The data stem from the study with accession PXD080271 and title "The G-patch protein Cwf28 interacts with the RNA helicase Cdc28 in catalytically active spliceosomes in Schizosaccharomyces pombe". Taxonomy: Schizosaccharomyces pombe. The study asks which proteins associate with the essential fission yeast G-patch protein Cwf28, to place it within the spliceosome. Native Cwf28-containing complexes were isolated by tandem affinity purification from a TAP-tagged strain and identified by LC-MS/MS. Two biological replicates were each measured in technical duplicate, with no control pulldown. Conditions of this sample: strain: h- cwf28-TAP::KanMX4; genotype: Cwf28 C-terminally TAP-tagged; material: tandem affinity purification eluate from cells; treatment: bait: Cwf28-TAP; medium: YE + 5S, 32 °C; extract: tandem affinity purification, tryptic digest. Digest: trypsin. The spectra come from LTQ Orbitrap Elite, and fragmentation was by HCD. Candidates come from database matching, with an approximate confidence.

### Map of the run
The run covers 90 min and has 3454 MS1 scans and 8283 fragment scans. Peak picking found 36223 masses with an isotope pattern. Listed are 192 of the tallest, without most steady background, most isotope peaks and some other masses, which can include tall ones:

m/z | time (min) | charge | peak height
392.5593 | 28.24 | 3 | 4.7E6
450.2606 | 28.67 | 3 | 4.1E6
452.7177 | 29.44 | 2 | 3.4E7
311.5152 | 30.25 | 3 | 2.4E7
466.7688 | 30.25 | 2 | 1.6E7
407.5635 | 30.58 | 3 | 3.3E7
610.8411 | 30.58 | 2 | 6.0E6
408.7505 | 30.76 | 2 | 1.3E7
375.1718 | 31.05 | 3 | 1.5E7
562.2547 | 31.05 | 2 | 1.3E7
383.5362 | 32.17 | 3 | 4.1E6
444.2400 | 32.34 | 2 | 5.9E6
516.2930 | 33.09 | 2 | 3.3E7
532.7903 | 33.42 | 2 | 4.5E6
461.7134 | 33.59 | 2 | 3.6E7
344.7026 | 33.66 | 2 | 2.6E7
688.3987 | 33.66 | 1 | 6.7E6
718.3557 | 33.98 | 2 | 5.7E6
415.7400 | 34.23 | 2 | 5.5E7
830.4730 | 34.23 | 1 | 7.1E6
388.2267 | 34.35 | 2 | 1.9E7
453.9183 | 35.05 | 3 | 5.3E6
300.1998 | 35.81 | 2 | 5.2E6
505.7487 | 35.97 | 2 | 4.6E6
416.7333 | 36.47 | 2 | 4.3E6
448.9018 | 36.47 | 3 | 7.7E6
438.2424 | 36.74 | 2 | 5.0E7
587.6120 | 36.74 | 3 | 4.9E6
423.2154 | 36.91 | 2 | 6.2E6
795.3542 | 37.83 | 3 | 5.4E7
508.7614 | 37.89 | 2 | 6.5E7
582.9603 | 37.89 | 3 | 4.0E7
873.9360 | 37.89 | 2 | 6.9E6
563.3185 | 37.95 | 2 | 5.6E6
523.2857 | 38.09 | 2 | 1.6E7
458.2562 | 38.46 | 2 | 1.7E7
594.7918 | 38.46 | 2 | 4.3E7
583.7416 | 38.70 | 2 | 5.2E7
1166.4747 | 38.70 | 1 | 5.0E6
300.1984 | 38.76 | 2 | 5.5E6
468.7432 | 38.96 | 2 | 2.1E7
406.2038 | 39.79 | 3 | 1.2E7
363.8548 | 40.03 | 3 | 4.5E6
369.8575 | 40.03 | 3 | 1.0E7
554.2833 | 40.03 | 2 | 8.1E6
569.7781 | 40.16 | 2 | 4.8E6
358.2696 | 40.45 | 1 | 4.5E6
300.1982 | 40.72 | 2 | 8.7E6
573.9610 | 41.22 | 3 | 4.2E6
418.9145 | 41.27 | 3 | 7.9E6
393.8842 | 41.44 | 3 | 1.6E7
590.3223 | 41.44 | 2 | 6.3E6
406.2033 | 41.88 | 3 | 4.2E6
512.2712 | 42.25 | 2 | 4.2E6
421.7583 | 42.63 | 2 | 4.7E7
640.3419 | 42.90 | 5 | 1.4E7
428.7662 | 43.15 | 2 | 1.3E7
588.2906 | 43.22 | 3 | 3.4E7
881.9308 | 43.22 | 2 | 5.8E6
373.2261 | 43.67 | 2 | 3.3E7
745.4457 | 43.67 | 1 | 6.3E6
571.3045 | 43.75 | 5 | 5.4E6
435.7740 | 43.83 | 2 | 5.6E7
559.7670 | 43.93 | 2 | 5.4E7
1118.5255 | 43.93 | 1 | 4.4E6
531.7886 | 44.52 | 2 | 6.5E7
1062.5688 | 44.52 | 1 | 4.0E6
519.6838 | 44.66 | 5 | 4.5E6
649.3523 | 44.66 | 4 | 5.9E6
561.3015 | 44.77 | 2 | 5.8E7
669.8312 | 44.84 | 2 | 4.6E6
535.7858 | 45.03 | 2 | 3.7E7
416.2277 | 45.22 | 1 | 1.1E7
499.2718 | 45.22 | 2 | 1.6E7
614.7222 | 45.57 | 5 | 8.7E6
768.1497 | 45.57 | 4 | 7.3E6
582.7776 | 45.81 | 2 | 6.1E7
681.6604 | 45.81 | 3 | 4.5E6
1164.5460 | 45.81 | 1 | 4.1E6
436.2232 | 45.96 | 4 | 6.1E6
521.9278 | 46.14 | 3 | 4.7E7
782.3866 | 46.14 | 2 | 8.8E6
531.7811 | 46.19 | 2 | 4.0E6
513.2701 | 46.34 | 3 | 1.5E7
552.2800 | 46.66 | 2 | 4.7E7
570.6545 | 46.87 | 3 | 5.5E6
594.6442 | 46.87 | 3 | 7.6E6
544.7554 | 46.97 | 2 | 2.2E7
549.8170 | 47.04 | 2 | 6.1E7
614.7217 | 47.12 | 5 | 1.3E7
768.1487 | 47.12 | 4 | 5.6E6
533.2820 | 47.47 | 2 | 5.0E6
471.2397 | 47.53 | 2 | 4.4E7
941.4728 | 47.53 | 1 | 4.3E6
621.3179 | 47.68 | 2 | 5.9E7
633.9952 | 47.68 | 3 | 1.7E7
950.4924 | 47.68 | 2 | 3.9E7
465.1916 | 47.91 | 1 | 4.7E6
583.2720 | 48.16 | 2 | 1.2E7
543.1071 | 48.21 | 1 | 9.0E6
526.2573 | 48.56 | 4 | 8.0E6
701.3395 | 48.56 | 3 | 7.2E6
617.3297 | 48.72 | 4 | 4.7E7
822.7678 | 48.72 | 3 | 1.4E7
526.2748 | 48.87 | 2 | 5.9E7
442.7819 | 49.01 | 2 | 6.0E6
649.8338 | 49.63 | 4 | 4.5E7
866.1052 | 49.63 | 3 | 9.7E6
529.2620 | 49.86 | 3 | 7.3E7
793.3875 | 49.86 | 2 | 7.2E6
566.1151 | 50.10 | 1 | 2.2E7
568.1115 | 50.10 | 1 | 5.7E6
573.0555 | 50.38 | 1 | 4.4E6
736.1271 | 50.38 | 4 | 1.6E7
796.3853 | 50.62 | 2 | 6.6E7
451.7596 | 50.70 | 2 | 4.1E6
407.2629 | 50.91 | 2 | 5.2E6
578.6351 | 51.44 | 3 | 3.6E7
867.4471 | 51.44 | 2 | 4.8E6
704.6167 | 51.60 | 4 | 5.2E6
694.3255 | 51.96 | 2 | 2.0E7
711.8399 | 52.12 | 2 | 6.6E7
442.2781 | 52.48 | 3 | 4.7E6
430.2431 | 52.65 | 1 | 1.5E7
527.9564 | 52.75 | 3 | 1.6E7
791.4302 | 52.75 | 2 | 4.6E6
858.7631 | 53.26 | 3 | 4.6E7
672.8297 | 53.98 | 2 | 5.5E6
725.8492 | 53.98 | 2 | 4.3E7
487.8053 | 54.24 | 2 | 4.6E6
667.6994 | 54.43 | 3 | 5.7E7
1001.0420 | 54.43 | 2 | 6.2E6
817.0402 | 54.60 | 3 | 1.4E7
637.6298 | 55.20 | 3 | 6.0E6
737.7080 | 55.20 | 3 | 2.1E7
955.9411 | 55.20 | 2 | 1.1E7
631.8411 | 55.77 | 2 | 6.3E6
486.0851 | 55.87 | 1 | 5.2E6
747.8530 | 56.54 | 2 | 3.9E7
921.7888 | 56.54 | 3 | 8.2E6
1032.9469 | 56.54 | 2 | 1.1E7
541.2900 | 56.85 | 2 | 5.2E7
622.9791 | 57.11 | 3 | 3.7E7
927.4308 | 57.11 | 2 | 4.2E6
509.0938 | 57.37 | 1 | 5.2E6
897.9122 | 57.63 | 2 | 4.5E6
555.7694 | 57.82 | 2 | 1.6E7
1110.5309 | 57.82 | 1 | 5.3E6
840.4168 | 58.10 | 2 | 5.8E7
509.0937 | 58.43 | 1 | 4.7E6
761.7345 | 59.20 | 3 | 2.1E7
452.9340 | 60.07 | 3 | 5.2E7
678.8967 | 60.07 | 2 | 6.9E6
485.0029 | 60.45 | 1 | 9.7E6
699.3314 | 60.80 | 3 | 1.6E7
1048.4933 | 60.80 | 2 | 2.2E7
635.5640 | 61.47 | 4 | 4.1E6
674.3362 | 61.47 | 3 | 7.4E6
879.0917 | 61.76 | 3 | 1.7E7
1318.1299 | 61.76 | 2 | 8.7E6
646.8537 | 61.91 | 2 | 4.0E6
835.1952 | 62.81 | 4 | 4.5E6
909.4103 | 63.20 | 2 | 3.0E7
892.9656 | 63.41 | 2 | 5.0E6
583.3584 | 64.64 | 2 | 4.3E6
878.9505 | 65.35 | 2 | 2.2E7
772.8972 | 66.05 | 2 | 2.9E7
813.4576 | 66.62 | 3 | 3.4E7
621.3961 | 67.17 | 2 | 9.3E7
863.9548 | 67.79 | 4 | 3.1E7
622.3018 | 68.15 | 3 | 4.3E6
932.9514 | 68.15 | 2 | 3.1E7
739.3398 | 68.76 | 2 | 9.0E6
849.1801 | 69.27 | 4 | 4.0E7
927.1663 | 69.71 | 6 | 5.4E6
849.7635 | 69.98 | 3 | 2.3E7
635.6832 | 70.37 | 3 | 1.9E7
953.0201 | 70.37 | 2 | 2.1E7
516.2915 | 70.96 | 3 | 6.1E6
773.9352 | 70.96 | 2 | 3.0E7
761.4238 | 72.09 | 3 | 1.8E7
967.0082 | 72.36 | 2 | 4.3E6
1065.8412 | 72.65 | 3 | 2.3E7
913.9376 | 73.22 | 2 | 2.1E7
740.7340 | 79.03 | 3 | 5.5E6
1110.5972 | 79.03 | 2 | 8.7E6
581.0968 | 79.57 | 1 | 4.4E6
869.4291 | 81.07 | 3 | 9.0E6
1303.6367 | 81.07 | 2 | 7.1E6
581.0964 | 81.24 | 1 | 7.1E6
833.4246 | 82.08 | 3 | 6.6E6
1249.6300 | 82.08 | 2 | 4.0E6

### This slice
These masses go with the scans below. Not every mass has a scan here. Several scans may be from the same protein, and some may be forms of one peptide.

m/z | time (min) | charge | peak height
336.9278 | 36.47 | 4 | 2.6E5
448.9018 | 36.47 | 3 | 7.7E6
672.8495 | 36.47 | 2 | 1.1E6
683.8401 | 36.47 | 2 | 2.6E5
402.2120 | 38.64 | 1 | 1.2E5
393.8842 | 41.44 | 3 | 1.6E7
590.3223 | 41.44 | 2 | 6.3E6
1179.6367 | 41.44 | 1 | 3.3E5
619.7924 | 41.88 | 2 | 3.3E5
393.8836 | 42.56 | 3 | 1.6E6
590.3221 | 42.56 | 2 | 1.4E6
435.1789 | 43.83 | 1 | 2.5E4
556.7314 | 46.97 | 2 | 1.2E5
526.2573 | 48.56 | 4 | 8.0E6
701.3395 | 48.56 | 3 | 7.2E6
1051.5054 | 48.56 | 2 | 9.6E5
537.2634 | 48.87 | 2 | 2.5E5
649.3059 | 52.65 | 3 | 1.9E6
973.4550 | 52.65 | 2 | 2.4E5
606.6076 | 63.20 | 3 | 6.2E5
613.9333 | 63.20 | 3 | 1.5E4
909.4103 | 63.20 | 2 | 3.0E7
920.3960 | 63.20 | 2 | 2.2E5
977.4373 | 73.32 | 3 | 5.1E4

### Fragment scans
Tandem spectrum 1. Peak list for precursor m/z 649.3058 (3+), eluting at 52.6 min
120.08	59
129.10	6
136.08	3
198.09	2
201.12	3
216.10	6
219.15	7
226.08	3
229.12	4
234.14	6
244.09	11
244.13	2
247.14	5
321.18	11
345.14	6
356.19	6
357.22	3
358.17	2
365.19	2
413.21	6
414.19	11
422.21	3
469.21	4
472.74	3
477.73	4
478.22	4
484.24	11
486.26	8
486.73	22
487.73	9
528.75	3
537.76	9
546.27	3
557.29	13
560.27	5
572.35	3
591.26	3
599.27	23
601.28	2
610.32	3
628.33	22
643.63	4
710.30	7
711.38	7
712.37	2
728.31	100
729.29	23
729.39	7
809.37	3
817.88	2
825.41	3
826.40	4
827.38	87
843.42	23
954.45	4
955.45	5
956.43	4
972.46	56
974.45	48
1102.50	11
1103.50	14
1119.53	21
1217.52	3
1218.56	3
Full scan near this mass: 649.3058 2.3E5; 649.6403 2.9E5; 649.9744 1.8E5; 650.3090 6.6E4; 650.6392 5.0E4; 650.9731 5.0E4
Top candidate: KDLEAATNEFVEDYSSK (0.99)
Protein: Pre-mRNA-splicing factor ATP-dependent RNA helicase-like protein cdc28 (cdc28, Q10752)
Peak annotations:
120.08 → immonium F
129.10 → y(1)-H2O
136.08 → immonium Y
198.09 → int TN-H2O
201.12 → int DL-CO
216.10 → int TN
219.15 → int FV-CO
226.08 → int NE-H2O
229.12 → int DL
234.14 → y(2)
244.09 → int NE
244.13 → b(2)
247.14 → int FV
321.18 → y(3)
345.14 → int TNE
356.19 → b(7)-H2O^2
357.22 → b(3)
358.17 → int AATN
365.19 → b(7)^2
413.21 → b(8)-H2O^2
414.19 → y(7)^2
422.21 → b(8)^2
477.73 → b(9)-H2O^2
478.22 → b(9)-NH3^2
484.24 → y(4)
486.26 → b(4)
486.73 → b(9)^2
487.73 → y(8)^2
557.29 → b(5)
560.27 → b(10)^2
599.27 → y(5)
610.32 → b(6)-H2O
628.33 → b(6)
643.63 → parent-NH3^3
710.30 → y(6)-H2O
728.31 → y(6)
809.37 → y(7)-H2O
825.41 → b(8)-H2O
826.40 → b(8)-NH3
827.38 → y(7)
843.42 → b(8)
954.45 → b(9)-H2O
956.43 → y(8)-H2O
972.46 → b(9)
974.45 → y(8)
1102.50 → b(10)-NH3
1103.50 → y(9)
1119.53 → b(10)
1217.52 → y(10)

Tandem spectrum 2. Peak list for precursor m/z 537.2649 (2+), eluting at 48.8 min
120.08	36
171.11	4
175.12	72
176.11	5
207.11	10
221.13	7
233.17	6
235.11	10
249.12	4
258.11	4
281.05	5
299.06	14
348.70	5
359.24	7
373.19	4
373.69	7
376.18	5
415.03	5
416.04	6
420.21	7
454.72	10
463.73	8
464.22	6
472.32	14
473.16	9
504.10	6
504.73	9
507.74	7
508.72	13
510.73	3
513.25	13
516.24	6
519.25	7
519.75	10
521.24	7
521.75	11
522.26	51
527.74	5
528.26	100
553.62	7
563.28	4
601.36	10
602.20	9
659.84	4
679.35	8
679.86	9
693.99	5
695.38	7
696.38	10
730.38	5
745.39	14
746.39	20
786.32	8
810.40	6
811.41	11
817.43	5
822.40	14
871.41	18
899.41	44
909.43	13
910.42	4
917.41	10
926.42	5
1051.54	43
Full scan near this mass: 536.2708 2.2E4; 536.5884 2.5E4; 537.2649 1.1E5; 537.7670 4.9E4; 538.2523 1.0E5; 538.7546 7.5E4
Top candidate: FSSEELALR, carrying a sodium ion in place of a proton (+21.982 Da) at an undetermined site (0.90)
Protein: Pre-mRNA-splicing factor ATP-dependent RNA helicase-like protein cdc28 (cdc28, Q10752)
Peak annotations:
120.08 → immonium F
175.12 → y(1)
207.11 → a(2)
235.11 → b(2)
359.24 → y(3)
420.21 → y(7)^2
454.72 → y(8)-H2O^2
463.73 → y(8)^2
472.32 → y(4)
473.16 → b(4)
528.26 → parent-H2O^2
601.36 → y(5)
602.20 → b(5)
786.32 → b(7)
822.40 → y(7)-NH3
899.41 → b(8)
909.43 → y(8)-NH3

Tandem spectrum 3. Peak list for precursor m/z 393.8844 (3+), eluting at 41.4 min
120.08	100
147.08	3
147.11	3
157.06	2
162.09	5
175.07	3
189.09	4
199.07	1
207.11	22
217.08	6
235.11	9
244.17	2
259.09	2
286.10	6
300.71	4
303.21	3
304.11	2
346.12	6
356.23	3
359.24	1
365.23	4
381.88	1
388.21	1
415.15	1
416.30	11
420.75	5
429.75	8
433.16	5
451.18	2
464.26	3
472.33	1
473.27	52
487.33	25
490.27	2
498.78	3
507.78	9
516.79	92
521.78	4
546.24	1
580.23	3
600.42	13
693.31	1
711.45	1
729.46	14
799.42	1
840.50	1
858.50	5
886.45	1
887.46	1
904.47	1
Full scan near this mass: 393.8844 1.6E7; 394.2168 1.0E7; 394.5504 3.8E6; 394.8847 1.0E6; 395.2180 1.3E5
Relative to scan 2, this peptide measures about 106.12 Da heavier. Recurring here: that scan's b(2). Moved by the same mass, divided by the ion's charge: scan 2's y(7)^2 to 473.27 (y(8)^2 here), y(8)^2 to 516.79 (y(9)^2 here).
Top candidate: FSSEELALRK (0.99)
Protein: Pre-mRNA-splicing factor ATP-dependent RNA helicase-like protein cdc28 (cdc28, Q10752)
Peak annotations:
120.08 → immonium F
147.08 → int SS-CO
147.11 → y(1)
157.06 → int SS-H2O
175.07 → int SS
189.09 → int SE-CO
199.07 → int SE-H2O
207.11 → a(2)
217.08 → int SE
235.11 → b(2)
244.17 → y(4)^2
259.09 → int EE
300.71 → y(5)^2
303.21 → y(2)
346.12 → int SEE
356.23 → y(6)-H2O^2
365.23 → y(6)^2
416.30 → y(3)
420.75 → y(7)-H2O^2
429.75 → y(7)^2
433.16 → int SSEE
451.18 → b(4)
464.26 → y(8)-H2O^2
473.27 → y(8)^2
487.33 → y(4)
507.78 → y(9)-H2O^2
516.79 → y(9)^2
580.23 → b(5)
600.42 → y(5)
693.31 → b(6)
711.45 → y(6)-H2O
729.46 → y(6)
858.50 → y(7)

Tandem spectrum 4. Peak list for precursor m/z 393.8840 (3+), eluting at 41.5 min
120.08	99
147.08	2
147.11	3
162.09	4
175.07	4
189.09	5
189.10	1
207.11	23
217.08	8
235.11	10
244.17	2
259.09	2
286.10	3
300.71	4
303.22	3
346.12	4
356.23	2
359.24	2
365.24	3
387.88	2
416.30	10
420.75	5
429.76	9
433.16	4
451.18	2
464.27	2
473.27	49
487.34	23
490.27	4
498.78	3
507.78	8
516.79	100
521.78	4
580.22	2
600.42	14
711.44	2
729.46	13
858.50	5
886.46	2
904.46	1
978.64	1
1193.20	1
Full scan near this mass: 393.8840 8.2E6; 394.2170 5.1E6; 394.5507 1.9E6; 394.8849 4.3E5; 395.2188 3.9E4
The same precursor as scan 3 and at about the same time. The peaks in common include that scan's y(5), y(5)^2, y(6), y(6)^2, y(7), y(7)^2, y(8)^2 and y(9)^2.
Top candidate: FSSEELALRK (0.99)
Protein: Pre-mRNA-splicing factor ATP-dependent RNA helicase-like protein cdc28 (cdc28, Q10752)
Peak annotations:
120.08 → immonium F
147.08 → int SS-CO
147.11 → y(1)
175.07 → int SS
189.09 → int SE-CO
207.11 → a(2)
217.08 → int SE
235.11 → b(2)
244.17 → y(4)^2
259.09 → int EE
300.71 → y(5)^2
303.22 → y(2)
346.12 → int SEE
356.23 → y(6)-H2O^2
365.24 → y(6)^2
387.88 → parent-H2O^3
416.30 → y(3)
420.75 → y(7)-H2O^2
429.76 → y(7)^2
433.16 → int SSEE
451.18 → b(4)
464.27 → y(8)-H2O^2
473.27 → y(8)^2
487.34 → y(4)
507.78 → y(9)-H2O^2
516.79 → y(9)^2
580.22 → b(5)
600.42 → y(5)
711.44 → y(6)-H2O
729.46 → y(6)
858.50 → y(7)

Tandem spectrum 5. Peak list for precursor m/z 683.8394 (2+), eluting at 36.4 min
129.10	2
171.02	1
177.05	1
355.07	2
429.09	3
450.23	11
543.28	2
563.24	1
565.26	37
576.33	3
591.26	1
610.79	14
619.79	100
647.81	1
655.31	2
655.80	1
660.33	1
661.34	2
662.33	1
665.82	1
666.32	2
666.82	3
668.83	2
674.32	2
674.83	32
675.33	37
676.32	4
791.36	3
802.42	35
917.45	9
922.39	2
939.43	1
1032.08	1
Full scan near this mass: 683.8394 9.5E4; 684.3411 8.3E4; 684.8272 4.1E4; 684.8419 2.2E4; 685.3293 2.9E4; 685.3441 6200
Top candidate: KLADDPESWRK + a sodium ion in place of a proton (+21.982 Da) (site open) (0.90)
Protein: Pre-mRNA-splicing factor ATP-dependent RNA helicase-like protein cdc28 (cdc28, Q10752)
Peak annotations:
129.10 → y(1)-H2O
450.23 → b(4)
565.26 → b(5)
576.33 → y(4)
610.79 → b(10)^2
619.79 → y(10)^2
674.83 → parent-H2O^2
675.33 → parent-NH3^2
791.36 → b(7)
802.42 → y(6)
917.45 → y(7)

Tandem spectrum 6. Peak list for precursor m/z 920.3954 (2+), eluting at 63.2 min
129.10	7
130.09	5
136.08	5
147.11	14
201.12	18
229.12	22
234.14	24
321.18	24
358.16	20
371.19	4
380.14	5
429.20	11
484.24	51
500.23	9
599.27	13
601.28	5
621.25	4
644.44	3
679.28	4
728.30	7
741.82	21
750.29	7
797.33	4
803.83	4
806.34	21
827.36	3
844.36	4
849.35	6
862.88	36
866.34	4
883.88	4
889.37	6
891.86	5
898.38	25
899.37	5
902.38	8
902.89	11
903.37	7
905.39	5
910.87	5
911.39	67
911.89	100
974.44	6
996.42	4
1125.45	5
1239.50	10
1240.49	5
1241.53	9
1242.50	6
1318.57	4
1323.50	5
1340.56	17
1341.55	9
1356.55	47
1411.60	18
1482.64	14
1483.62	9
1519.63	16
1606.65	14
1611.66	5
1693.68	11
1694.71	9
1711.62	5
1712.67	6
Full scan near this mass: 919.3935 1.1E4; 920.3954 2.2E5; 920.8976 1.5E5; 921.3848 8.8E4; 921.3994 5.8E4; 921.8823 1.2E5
Relative to scan 1, the neutral mass is about 106.12 Da lighter. The peaks in common include that scan's y(2), y(3), y(4) and y(5).
Top candidate: DLEAATNEFVEDYSSK with a sodium ion in place of a proton (+21.982 Da) (unlocalised) (0.90)
Protein: Pre-mRNA-splicing factor ATP-dependent RNA helicase-like protein cdc28 (cdc28, Q10752)
Peak annotations:
129.10 → y(1)-H2O
130.09 → y(1)-NH3
136.08 → immonium Y
147.11 → y(1)
201.12 → a(2)
229.12 → b(2)
234.14 → y(2)
321.18 → y(3)
358.16 → b(3)
429.20 → b(4)
484.24 → y(4)
500.23 → b(5)
599.27 → y(5)
601.28 → b(6)
741.82 → y(13)^2
750.29 → y(6)
797.33 → y(14)-H2O^2
806.34 → y(14)^2
844.36 → b(8)
849.35 → y(7)
862.88 → y(15)^2
911.39 → parent-H2O^2
911.89 → parent-NH3^2
996.42 → y(8)
1125.45 → y(9)
1239.50 → y(10)
1241.53 → b(11)
1340.56 → y(11)
1356.55 → b(12)
1411.60 → y(12)
1482.64 → y(13)
1519.63 → b(13)
1606.65 → b(14)
1611.66 → y(14)
1693.68 → b(15)

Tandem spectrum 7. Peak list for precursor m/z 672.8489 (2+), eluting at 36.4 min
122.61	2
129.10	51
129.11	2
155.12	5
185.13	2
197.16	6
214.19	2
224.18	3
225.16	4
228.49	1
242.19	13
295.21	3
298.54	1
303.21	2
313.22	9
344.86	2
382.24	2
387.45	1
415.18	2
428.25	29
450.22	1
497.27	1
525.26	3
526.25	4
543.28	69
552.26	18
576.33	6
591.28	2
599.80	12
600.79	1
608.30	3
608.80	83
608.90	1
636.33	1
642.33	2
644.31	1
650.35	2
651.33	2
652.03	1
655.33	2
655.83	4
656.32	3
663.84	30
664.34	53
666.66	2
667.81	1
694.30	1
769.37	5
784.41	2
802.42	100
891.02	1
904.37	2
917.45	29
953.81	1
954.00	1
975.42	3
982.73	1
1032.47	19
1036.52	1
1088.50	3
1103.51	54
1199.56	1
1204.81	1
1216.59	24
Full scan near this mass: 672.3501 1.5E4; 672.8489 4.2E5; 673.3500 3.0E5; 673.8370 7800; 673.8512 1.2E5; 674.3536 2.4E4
Compared with scan 5, the neutral mass is about 21.98 Da lighter. Shared peaks include scan 5's y(4), y(6) and y(7). Moved by the same mass, divided by the ion's charge: that scan's b(4) to 428.25, b(5) to 543.28, b(7) to 769.37, b(10)^2 to 599.80, y(10)^2 to 608.80.
Top candidate: KLADDPESWRK (0.99)
Protein: Pre-mRNA-splicing factor ATP-dependent RNA helicase-like protein cdc28 (cdc28, Q10752)
Peak annotations:
129.10 → y(1)-H2O
129.11 → immonium R
185.13 → int LA
214.19 → a(2)
224.18 → b(2)-H2O
225.16 → b(2)-NH3
242.19 → b(2)
295.21 → b(3)-H2O
303.21 → y(2)
313.22 → b(3)
415.18 → int LADD
428.25 → b(4)
525.26 → b(5)-H2O
526.25 → b(5)-NH3
543.28 → b(5)
552.26 → y(9)^2
576.33 → y(4)
591.28 → b(10)-NH3^2
599.80 → b(10)^2
608.80 → y(10)^2
656.32 → int PESWR
663.84 → parent-H2O^2
664.34 → parent-NH3^2
769.37 → b(7)
784.41 → y(6)-H2O
802.42 → y(6)
917.45 → y(7)
1032.47 → y(8)
1103.51 → y(9)
1199.56 → y(10)-NH3
1216.59 → y(10)

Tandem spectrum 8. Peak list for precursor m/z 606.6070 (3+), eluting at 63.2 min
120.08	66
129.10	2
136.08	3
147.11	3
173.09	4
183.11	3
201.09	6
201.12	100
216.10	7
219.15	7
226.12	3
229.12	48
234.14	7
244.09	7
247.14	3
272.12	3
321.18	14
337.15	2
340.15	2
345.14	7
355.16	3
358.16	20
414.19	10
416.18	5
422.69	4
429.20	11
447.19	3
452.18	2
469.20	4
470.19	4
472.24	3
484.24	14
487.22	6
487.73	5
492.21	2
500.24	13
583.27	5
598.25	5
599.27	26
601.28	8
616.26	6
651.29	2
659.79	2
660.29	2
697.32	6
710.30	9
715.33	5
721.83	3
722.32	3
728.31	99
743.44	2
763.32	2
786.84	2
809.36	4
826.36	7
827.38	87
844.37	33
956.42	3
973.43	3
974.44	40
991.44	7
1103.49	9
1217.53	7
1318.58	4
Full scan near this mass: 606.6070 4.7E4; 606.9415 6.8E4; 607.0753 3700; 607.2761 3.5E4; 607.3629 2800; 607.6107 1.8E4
Relative to scan 6, this peptide measures about 21.98 Da lighter. The peaks in common include that scan's b(5), b(6), b(8), y(1), y(2), y(3), y(4) and y(5). Shifted by that mass: that scan's y(6) to 728.31, y(7) to 827.38, y(8) to 974.44, y(9) to 1103.49, y(10) to 1217.53.
Top candidate: DLEAATNEFVEDYSSK (0.99)
Protein: Pre-mRNA-splicing factor ATP-dependent RNA helicase-like protein cdc28 (cdc28, Q10752)
Peak annotations:
120.08 → immonium F
129.10 → y(1)-H2O
136.08 → immonium Y
147.11 → y(1)
173.09 → int AT
201.09 → int EA
201.12 → a(2)
216.10 → int TN
219.15 → int FV-CO
229.12 → b(2)
234.14 → y(2)
244.09 → int NE
247.14 → int FV
272.12 → int EAA
321.18 → y(3)
340.15 → b(3)-H2O
345.14 → int TNE
358.16 → b(3)
414.19 → y(7)^2
416.18 → int ATNE
429.20 → b(4)
472.24 → a(5)
484.24 → y(4)
487.73 → y(8)^2
492.21 → int TNEF
500.24 → b(5)
583.27 → b(6)-H2O
599.27 → y(5)
601.28 → b(6)
651.29 → y(11)-NH3^2
659.79 → y(11)^2
660.29 → y(11)^2 13C
697.32 → b(7)-H2O
710.30 → y(6)-H2O
715.33 → b(7)
721.83 → y(13)-H2O^2
722.32 → y(13)-NH3^2
728.31 → y(6)
786.84 → y(14)-NH3^2
809.36 → y(7)-H2O
826.36 → b(8)-H2O
827.38 → y(7)
844.37 → b(8)
973.43 → b(9)-H2O
974.44 → y(8)
991.44 → b(9)
1103.49 → y(9)
1217.53 → y(10)
1318.58 → y(11)

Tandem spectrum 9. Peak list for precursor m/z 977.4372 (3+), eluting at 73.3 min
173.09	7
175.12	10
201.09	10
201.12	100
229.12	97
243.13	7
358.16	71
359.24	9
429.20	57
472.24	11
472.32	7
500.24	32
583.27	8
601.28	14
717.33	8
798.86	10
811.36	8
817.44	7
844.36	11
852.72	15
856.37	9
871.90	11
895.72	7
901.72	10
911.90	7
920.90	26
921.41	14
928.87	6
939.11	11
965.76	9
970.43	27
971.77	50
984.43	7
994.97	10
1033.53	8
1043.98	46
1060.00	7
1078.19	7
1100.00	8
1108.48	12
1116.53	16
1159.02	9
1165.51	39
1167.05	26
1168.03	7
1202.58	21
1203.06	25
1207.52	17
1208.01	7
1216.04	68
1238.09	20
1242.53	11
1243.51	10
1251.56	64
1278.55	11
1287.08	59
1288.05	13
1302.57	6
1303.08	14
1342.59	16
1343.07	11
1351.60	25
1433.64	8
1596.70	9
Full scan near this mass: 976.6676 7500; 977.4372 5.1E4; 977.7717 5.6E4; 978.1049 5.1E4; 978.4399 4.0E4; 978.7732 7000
Against scan 8, this peptide measures about 1112.49 Da heavier. Shared peaks include that scan's b(2), b(3), b(4), b(5), b(6) and b(8). Moved by the same mass, divided by the ion's charge: scan 8's y(7)^2 to 970.43 (y(16)^2 here), y(8)^2 to 1043.98 (y(17)^2 here), y(11)^2 to 1216.04 (y(20)^2 here).
Top candidate: DLEAATNEFVEDYSSKFS[+79.9663]SEELALR (0.90)
Protein: Pre-mRNA-splicing factor ATP-dependent RNA helicase-like protein cdc28 (cdc28, Q10752)
Peak annotations:
173.09 → int AT
175.12 → y(1)
201.09 → int EA
201.12 → a(2)
229.12 → b(2)
243.13 → int LE
358.16 → b(3)
359.24 → y(3)
429.20 → b(4)
472.24 → a(5)
472.32 → y(4)
500.24 → b(5)
583.27 → b(6)-H2O
601.28 → b(6)
717.33 → y(12)^2
798.86 → y(13)^2
817.44 → y(7)
844.36 → b(8)
856.37 → y(14)^2
871.90 → y(15)-H3PO4^2
911.90 → y(15)-H2O^2
920.90 → y(15)^2
970.43 → y(16)^2
971.77 → parent-NH3^3
984.43 → y(8)
994.97 → y(17)-H3PO4^2
1033.53 → y(9)-H3PO4
1043.98 → y(17)^2
1100.00 → y(18)-NH3^2
1108.48 → y(18)^2
1116.53 → y(19)-H3PO4^2
1165.51 → y(19)^2
1167.05 → y(20)-H3PO4^2
1202.58 → y(21)-H3PO4^2
1207.52 → y(20)-NH3^2
1216.04 → y(20)^2
1238.09 → y(22)-H3PO4^2
1242.53 → y(21)-H2O^2
1251.56 → y(21)^2
1278.55 → y(22)-NH3^2
1287.08 → y(22)^2
1342.59 → y(23)-H2O^2
1343.07 → y(23)-NH3^2
1351.60 → y(23)^2

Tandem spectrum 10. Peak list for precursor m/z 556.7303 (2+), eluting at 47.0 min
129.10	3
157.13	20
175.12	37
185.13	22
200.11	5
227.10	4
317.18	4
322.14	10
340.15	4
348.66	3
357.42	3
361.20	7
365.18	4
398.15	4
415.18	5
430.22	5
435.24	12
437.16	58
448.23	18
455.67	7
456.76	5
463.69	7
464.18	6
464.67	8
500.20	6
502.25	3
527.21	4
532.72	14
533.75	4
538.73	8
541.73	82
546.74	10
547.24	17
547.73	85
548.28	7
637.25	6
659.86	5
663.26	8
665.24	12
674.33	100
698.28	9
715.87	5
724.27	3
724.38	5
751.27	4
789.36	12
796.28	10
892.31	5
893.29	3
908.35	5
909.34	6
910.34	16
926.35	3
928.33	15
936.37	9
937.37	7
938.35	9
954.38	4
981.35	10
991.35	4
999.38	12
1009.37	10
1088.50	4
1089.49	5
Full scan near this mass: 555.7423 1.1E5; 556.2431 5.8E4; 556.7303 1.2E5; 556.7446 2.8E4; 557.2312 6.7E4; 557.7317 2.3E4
Top candidate: LADDPESWR + an aluminium ion in place of three protons (+23.958 Da) (site open) (0.90)
Protein: Pre-mRNA-splicing factor ATP-dependent RNA helicase-like protein cdc28 (cdc28, Q10752)
Peak annotations:
157.13 → a(2)
175.12 → y(1)
185.13 → b(2)
361.20 → y(2)
398.15 → y(6)-H2O^2
415.18 → b(4)
430.22 → y(3)-H2O
448.23 → y(3)
455.67 → y(7)-H2O^2
464.67 → y(7)^2
500.20 → y(8)^2
547.73 → parent-H2O^2
665.24 → b(6)
698.28 → y(5)
796.28 → y(6)-NH3
910.34 → y(7)-H2O
928.33 → y(7)
938.35 → b(8)
981.35 → y(8)-H2O
999.38 → y(8)

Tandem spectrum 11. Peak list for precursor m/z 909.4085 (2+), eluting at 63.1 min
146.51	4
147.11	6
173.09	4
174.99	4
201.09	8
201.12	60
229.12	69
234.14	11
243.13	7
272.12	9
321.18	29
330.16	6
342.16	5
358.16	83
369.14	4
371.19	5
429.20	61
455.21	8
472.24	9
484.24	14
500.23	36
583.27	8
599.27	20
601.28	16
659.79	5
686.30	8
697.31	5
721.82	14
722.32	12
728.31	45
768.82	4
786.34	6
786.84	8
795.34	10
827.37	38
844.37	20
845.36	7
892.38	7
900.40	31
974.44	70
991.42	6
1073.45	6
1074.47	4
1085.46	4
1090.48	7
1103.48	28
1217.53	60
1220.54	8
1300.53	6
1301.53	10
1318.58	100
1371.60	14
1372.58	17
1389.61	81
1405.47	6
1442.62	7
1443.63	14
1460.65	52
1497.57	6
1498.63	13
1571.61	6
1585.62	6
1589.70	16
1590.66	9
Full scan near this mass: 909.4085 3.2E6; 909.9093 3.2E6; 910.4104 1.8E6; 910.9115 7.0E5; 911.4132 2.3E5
Same neutral mass as scan 8, in a different charge state and at about the same time. The peaks in common include scan 8's y(5), y(6), y(7), y(8), y(9), y(10), y(11) and y(11)^2.
Top candidate: DLEAATNEFVEDYSSK (0.99)
Protein: Pre-mRNA-splicing factor ATP-dependent RNA helicase-like protein cdc28 (cdc28, Q10752)
Peak annotations:
147.11 → y(1)
173.09 → int AT
201.09 → int EA
201.12 → a(2)
229.12 → b(2)
234.14 → y(2)
243.13 → int LE
272.12 → int EAA
321.18 → y(3)
330.16 → a(3)
358.16 → b(3)
429.20 → b(4)
472.24 → a(5)
484.24 → y(4)
500.23 → b(5)
583.27 → b(6)-H2O
599.27 → y(5)
601.28 → b(6)
659.79 → y(11)^2
686.30 → y(12)-H2O^2
697.31 → b(7)-H2O
721.82 → y(13)-H2O^2
722.32 → y(13)-NH3^2
728.31 → y(6)
786.34 → y(14)-H2O^2
786.84 → y(14)-NH3^2
795.34 → y(14)^2
827.37 → y(7)
844.37 → b(8)
900.40 → parent-H2O^2
974.44 → y(8)
1103.48 → y(9)
1217.53 → y(10)
1318.58 → y(11)
1371.60 → y(12)-H2O
1372.58 → y(12)-NH3
1389.61 → y(12)
1443.63 → y(13)-NH3
1460.65 → y(13)
1589.70 → y(14)

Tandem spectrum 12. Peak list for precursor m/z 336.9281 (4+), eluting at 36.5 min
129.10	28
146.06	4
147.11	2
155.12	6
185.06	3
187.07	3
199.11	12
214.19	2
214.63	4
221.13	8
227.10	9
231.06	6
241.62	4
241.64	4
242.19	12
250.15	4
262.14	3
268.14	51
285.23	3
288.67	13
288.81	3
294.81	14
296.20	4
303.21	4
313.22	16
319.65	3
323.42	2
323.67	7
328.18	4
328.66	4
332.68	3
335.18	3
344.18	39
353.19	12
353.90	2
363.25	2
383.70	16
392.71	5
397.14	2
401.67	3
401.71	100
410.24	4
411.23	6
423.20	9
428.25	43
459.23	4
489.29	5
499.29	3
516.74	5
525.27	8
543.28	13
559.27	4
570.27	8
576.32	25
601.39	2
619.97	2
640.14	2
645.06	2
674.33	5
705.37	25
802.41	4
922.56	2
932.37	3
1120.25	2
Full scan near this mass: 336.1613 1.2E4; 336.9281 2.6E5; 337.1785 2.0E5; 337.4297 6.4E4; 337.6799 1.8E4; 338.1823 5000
Same neutral mass as scan 7, in a different charge state and at about the same time. The peaks in common include that scan's b(2), b(3), b(4), b(5), y(2) and y(4).
Top candidate: KLADDPESWRK (0.99)
Protein: Pre-mRNA-splicing factor ATP-dependent RNA helicase-like protein cdc28 (cdc28, Q10752)
Peak annotations:
129.10 → y(1)-H2O
147.11 → y(1)
187.07 → int AD
199.11 → int PE-CO
214.19 → a(2)
214.63 → b(4)^2
227.10 → int PE
231.06 → int DD
242.19 → b(2)
268.14 → y(6)^3
285.23 → a(3)
288.67 → y(4)^2
296.20 → b(3)-NH3
303.21 → y(2)
313.22 → b(3)
332.68 → parent-NH3^4
344.18 → y(5)-H2O^2
353.19 → y(5)^2
392.71 → y(6)-H2O^2
401.71 → y(6)^2
410.24 → b(4)-H2O
411.23 → b(4)-NH3
428.25 → b(4)
459.23 → y(7)^2
489.29 → y(3)
516.74 → y(8)^2
525.27 → b(5)-H2O
543.28 → b(5)
559.27 → int ESWR
576.32 → y(4)
705.37 → y(5)

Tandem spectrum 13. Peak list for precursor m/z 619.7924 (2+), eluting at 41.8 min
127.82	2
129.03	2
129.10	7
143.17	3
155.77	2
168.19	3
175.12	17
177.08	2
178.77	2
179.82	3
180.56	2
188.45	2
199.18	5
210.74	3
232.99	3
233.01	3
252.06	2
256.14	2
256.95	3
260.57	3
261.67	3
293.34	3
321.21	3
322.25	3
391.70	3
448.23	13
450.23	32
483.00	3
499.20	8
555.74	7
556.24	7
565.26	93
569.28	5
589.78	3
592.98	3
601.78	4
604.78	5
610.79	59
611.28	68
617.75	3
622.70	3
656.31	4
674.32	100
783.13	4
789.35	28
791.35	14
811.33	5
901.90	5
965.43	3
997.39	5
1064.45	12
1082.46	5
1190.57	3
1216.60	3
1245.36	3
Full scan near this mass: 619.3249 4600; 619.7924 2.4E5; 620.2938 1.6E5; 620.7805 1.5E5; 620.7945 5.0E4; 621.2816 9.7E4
Relative to scan 5, this peptide measures about 128.09 Da lighter. Recurring here: scan 5's b(4), b(5) and b(7). Moved by the same mass, divided by the ion's charge: that scan's y(4) to 448.23 (y(3) here), y(6) to 674.32 (y(5) here), y(7) to 789.35 (y(6) here), y(10)^2 to 555.74 (y(9)^2 here).
Top candidate: KLADDPESWR and a sodium ion in place of a proton (+21.982 Da), position not fixed by the fragments (0.90)
Protein: Pre-mRNA-splicing factor ATP-dependent RNA helicase-like protein cdc28 (cdc28, Q10752)
Peak annotations:
175.12 → y(1)
448.23 → y(3)
450.23 → b(4)
499.20 → y(8)^2
555.74 → y(9)^2
556.24 → y(9)^2 13C
565.26 → b(5)
610.79 → parent-H2O^2
611.28 → parent-NH3^2
656.31 → y(5)-H2O
674.32 → y(5)
789.35 → y(6)
791.35 → b(7)
997.39 → y(8)
1064.45 → b(9)

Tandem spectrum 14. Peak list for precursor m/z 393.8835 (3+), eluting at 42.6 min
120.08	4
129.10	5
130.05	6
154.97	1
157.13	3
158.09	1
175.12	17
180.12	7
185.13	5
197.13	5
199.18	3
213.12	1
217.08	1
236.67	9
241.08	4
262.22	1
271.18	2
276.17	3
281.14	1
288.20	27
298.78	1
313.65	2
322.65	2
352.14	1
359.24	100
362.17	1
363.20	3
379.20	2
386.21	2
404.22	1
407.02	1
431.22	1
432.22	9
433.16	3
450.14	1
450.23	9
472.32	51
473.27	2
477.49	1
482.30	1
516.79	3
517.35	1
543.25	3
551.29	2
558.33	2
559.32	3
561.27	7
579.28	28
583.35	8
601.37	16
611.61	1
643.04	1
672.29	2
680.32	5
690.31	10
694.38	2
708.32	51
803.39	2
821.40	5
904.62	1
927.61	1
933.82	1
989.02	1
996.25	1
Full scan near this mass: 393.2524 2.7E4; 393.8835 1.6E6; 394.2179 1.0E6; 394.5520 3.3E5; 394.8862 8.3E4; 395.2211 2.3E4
Relative to scan 2, this peptide measures about 106.11 Da heavier. Shared peaks include that scan's y(1), y(3), y(4) and y(5). Moved by the same mass: scan 2's b(4) to 579.28 (b(5) here), b(5) to 708.32 (b(6) here).
Top candidate: KFSSEELALR (0.99)
Protein: Pre-mRNA-splicing factor ATP-dependent RNA helicase-like protein cdc28 (cdc28, Q10752)
Peak annotations:
120.08 → immonium F
157.13 → int LA-CO
158.09 → y(1)-NH3
175.12 → y(1)
180.12 → y(3)^2
185.13 → int LA
217.08 → int SE
236.67 → y(4)^2
271.18 → y(2)-NH3
276.17 → b(2)
281.14 → b(5)-H2O^2
288.20 → y(2)
359.24 → y(3)
363.20 → b(3)
432.22 → b(4)-H2O
433.16 → int SSEE
450.23 → b(4)
472.32 → y(4)
561.27 → b(5)-H2O
579.28 → b(5)
583.35 → y(5)-H2O
601.37 → y(5)
680.32 → a(6)
690.31 → b(6)-H2O
708.32 → b(6)
803.39 → b(7)-H2O
821.40 → b(7)

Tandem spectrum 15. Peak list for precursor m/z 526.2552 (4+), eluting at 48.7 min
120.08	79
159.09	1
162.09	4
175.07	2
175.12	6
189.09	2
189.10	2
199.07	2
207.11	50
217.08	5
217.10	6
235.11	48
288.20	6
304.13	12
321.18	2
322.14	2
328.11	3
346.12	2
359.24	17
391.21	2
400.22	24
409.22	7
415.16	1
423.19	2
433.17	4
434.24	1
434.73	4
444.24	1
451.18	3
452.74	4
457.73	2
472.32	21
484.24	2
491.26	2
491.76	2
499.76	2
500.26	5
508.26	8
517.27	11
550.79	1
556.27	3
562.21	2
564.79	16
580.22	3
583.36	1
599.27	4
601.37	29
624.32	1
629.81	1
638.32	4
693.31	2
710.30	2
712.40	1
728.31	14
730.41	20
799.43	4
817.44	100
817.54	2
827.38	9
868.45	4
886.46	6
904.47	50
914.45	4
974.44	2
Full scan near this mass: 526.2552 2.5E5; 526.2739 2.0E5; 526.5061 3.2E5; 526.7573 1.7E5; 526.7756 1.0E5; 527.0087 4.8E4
Relative to scan 1, the neutral mass is about 156.10 Da heavier. Recurring here: that scan's y(3), y(4), y(5), y(6), y(7) and y(8). Moved by the same mass, divided by the ion's charge: that scan's b(8)^2 to 500.26 (b(9)^2 here), b(9)^2 to 564.79 (b(10)^2 here), b(10)^2 to 638.32 (b(11)^2 here).
Top candidate: RKDLEAATNEFVEDYSSK (0.90)
Protein: Pre-mRNA-splicing factor ATP-dependent RNA helicase-like protein cdc28 (cdc28, Q10752)
Peak annotations:
120.08 → immonium F
321.18 → y(3)
434.24 → b(8)-H2O^2
434.73 → b(8)-NH3^2
484.24 → y(4)
491.26 → b(9)-H2O^2
491.76 → b(9)-H2O^2 13C
500.26 → b(9)^2
556.27 → b(10)-NH3^2
564.79 → b(10)^2
599.27 → y(5)
629.81 → b(11)-NH3^2
638.32 → b(11)^2
710.30 → y(6)-H2O
728.31 → y(6)
827.38 → y(7)
868.45 → b(8)-NH3
974.44 → y(8)
Further peaks fit a co-eluting peptide: FSSEELALR/2 at m/z 526.27, with y(1) 175.12, b(2) 235.11, y(2) 288.20, b(3) 322.14, y(3) 359.24, b(4) 451.18, y(4) 472.32, b(5) 580.22, y(5) 601.37, b(6) 693.31, y(6) 730.41, y(7) 817.44, y(8) 904.47

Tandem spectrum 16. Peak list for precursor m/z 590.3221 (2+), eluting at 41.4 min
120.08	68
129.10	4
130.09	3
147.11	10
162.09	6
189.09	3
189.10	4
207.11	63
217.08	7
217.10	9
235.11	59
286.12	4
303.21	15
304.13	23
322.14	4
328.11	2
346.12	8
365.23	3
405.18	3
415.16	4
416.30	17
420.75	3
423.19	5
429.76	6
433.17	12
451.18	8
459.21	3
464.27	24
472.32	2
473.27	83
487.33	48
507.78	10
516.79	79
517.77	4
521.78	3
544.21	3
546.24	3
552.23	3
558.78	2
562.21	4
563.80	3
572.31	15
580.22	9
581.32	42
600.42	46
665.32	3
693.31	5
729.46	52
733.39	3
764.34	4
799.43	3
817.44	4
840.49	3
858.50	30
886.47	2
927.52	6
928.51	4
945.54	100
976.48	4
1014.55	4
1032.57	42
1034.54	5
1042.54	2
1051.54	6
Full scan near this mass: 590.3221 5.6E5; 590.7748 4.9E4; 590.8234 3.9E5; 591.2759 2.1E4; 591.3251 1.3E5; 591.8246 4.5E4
The same neutral mass as scan 4, at another charge and at about the same time. Shared peaks include that scan's y(4), y(5), y(6), y(6)^2, y(7), y(7)^2, y(8)^2 and y(9)^2.
Top candidate: FSSEELALRK (0.99)
Protein: Pre-mRNA-splicing factor ATP-dependent RNA helicase-like protein cdc28 (cdc28, Q10752)
Peak annotations:
120.08 → immonium F
129.10 → y(1)-H2O
130.09 → y(1)-NH3
147.11 → y(1)
189.09 → int SE-CO
207.11 → a(2)
217.08 → int SE
217.10 → b(2)-H2O
235.11 → b(2)
303.21 → y(2)
304.13 → b(3)-H2O
322.14 → b(3)
328.11 → int SEE-H2O
346.12 → int SEE
365.23 → y(6)^2
416.30 → y(3)
420.75 → y(7)-H2O^2
423.19 → a(4)
429.76 → y(7)^2
433.17 → b(4)-H2O
451.18 → b(4)
464.27 → y(8)-H2O^2
473.27 → y(8)^2
487.33 → y(4)
507.78 → y(9)-H2O^2
516.79 → y(9)^2
552.23 → a(5)
562.21 → b(5)-H2O
580.22 → b(5)
581.32 → parent-H2O^2
600.42 → y(5)
665.32 → a(6)
693.31 → b(6)
729.46 → y(6)
764.34 → b(7)
840.49 → y(7)-H2O
858.50 → y(7)
927.52 → y(8)-H2O
928.51 → y(8)-NH3
945.54 → y(8)
1014.55 → y(9)-H2O
1032.57 → y(9)

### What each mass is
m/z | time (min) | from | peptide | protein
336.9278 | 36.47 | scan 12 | KLADDPESWRK | cdc28
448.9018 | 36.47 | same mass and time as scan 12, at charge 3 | KLADDPESWRK | cdc28
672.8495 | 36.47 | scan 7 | KLADDPESWRK | cdc28
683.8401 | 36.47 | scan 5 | KLADDPESWRK with a sodium ion in place of a proton (+21.982 Da); the site is not settled | cdc28
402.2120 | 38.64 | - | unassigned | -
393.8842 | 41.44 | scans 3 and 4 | FSSEELALRK | cdc28
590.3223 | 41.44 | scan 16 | FSSEELALRK | cdc28
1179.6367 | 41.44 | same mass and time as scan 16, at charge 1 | FSSEELALRK | cdc28
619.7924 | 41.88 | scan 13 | KLADDPESWR + a sodium ion in place of a proton (+21.982 Da) (site open) | cdc28
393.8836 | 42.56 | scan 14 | KFSSEELALR | cdc28
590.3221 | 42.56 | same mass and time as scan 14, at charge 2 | KFSSEELALR | cdc28
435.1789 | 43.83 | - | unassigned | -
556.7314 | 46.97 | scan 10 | LADDPESWR plus an aluminium ion in place of three protons (+23.958 Da), site not determined | cdc28
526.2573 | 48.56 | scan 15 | RKDLEAATNEFVEDYSSK | cdc28
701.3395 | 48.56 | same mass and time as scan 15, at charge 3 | RKDLEAATNEFVEDYSSK | cdc28
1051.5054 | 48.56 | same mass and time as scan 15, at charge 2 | RKDLEAATNEFVEDYSSK | cdc28
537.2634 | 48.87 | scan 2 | FSSEELALR + a sodium ion in place of a proton (+21.982 Da) (site open) | cdc28
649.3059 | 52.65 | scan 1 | KDLEAATNEFVEDYSSK | cdc28
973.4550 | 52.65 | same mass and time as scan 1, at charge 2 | KDLEAATNEFVEDYSSK | cdc28
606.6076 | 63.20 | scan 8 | DLEAATNEFVEDYSSK | cdc28
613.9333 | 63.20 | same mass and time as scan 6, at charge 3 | DLEAATNEFVEDYSSK with a sodium ion in place of a proton (+21.982 Da); the site is not settled | cdc28
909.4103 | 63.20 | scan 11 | DLEAATNEFVEDYSSK | cdc28
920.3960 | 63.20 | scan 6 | DLEAATNEFVEDYSSK, carrying a sodium ion in place of a proton (+21.982 Da) at an undetermined site | cdc28
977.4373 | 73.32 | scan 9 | DLEAATNEFVEDYSSKFS[+79.9663]SEELALR | cdc28

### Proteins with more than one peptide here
- Scans 1, 2, 3, 4, 5, 6, 7, 8, 9, 10, 11, 12, 13, 14, 15 and 16: 10 peptides of Pre-mRNA-splicing factor ATP-dependent RNA helicase-like protein cdc28 (cdc28, Q10752). These scans cover residues 193-230 of its 1055 residues.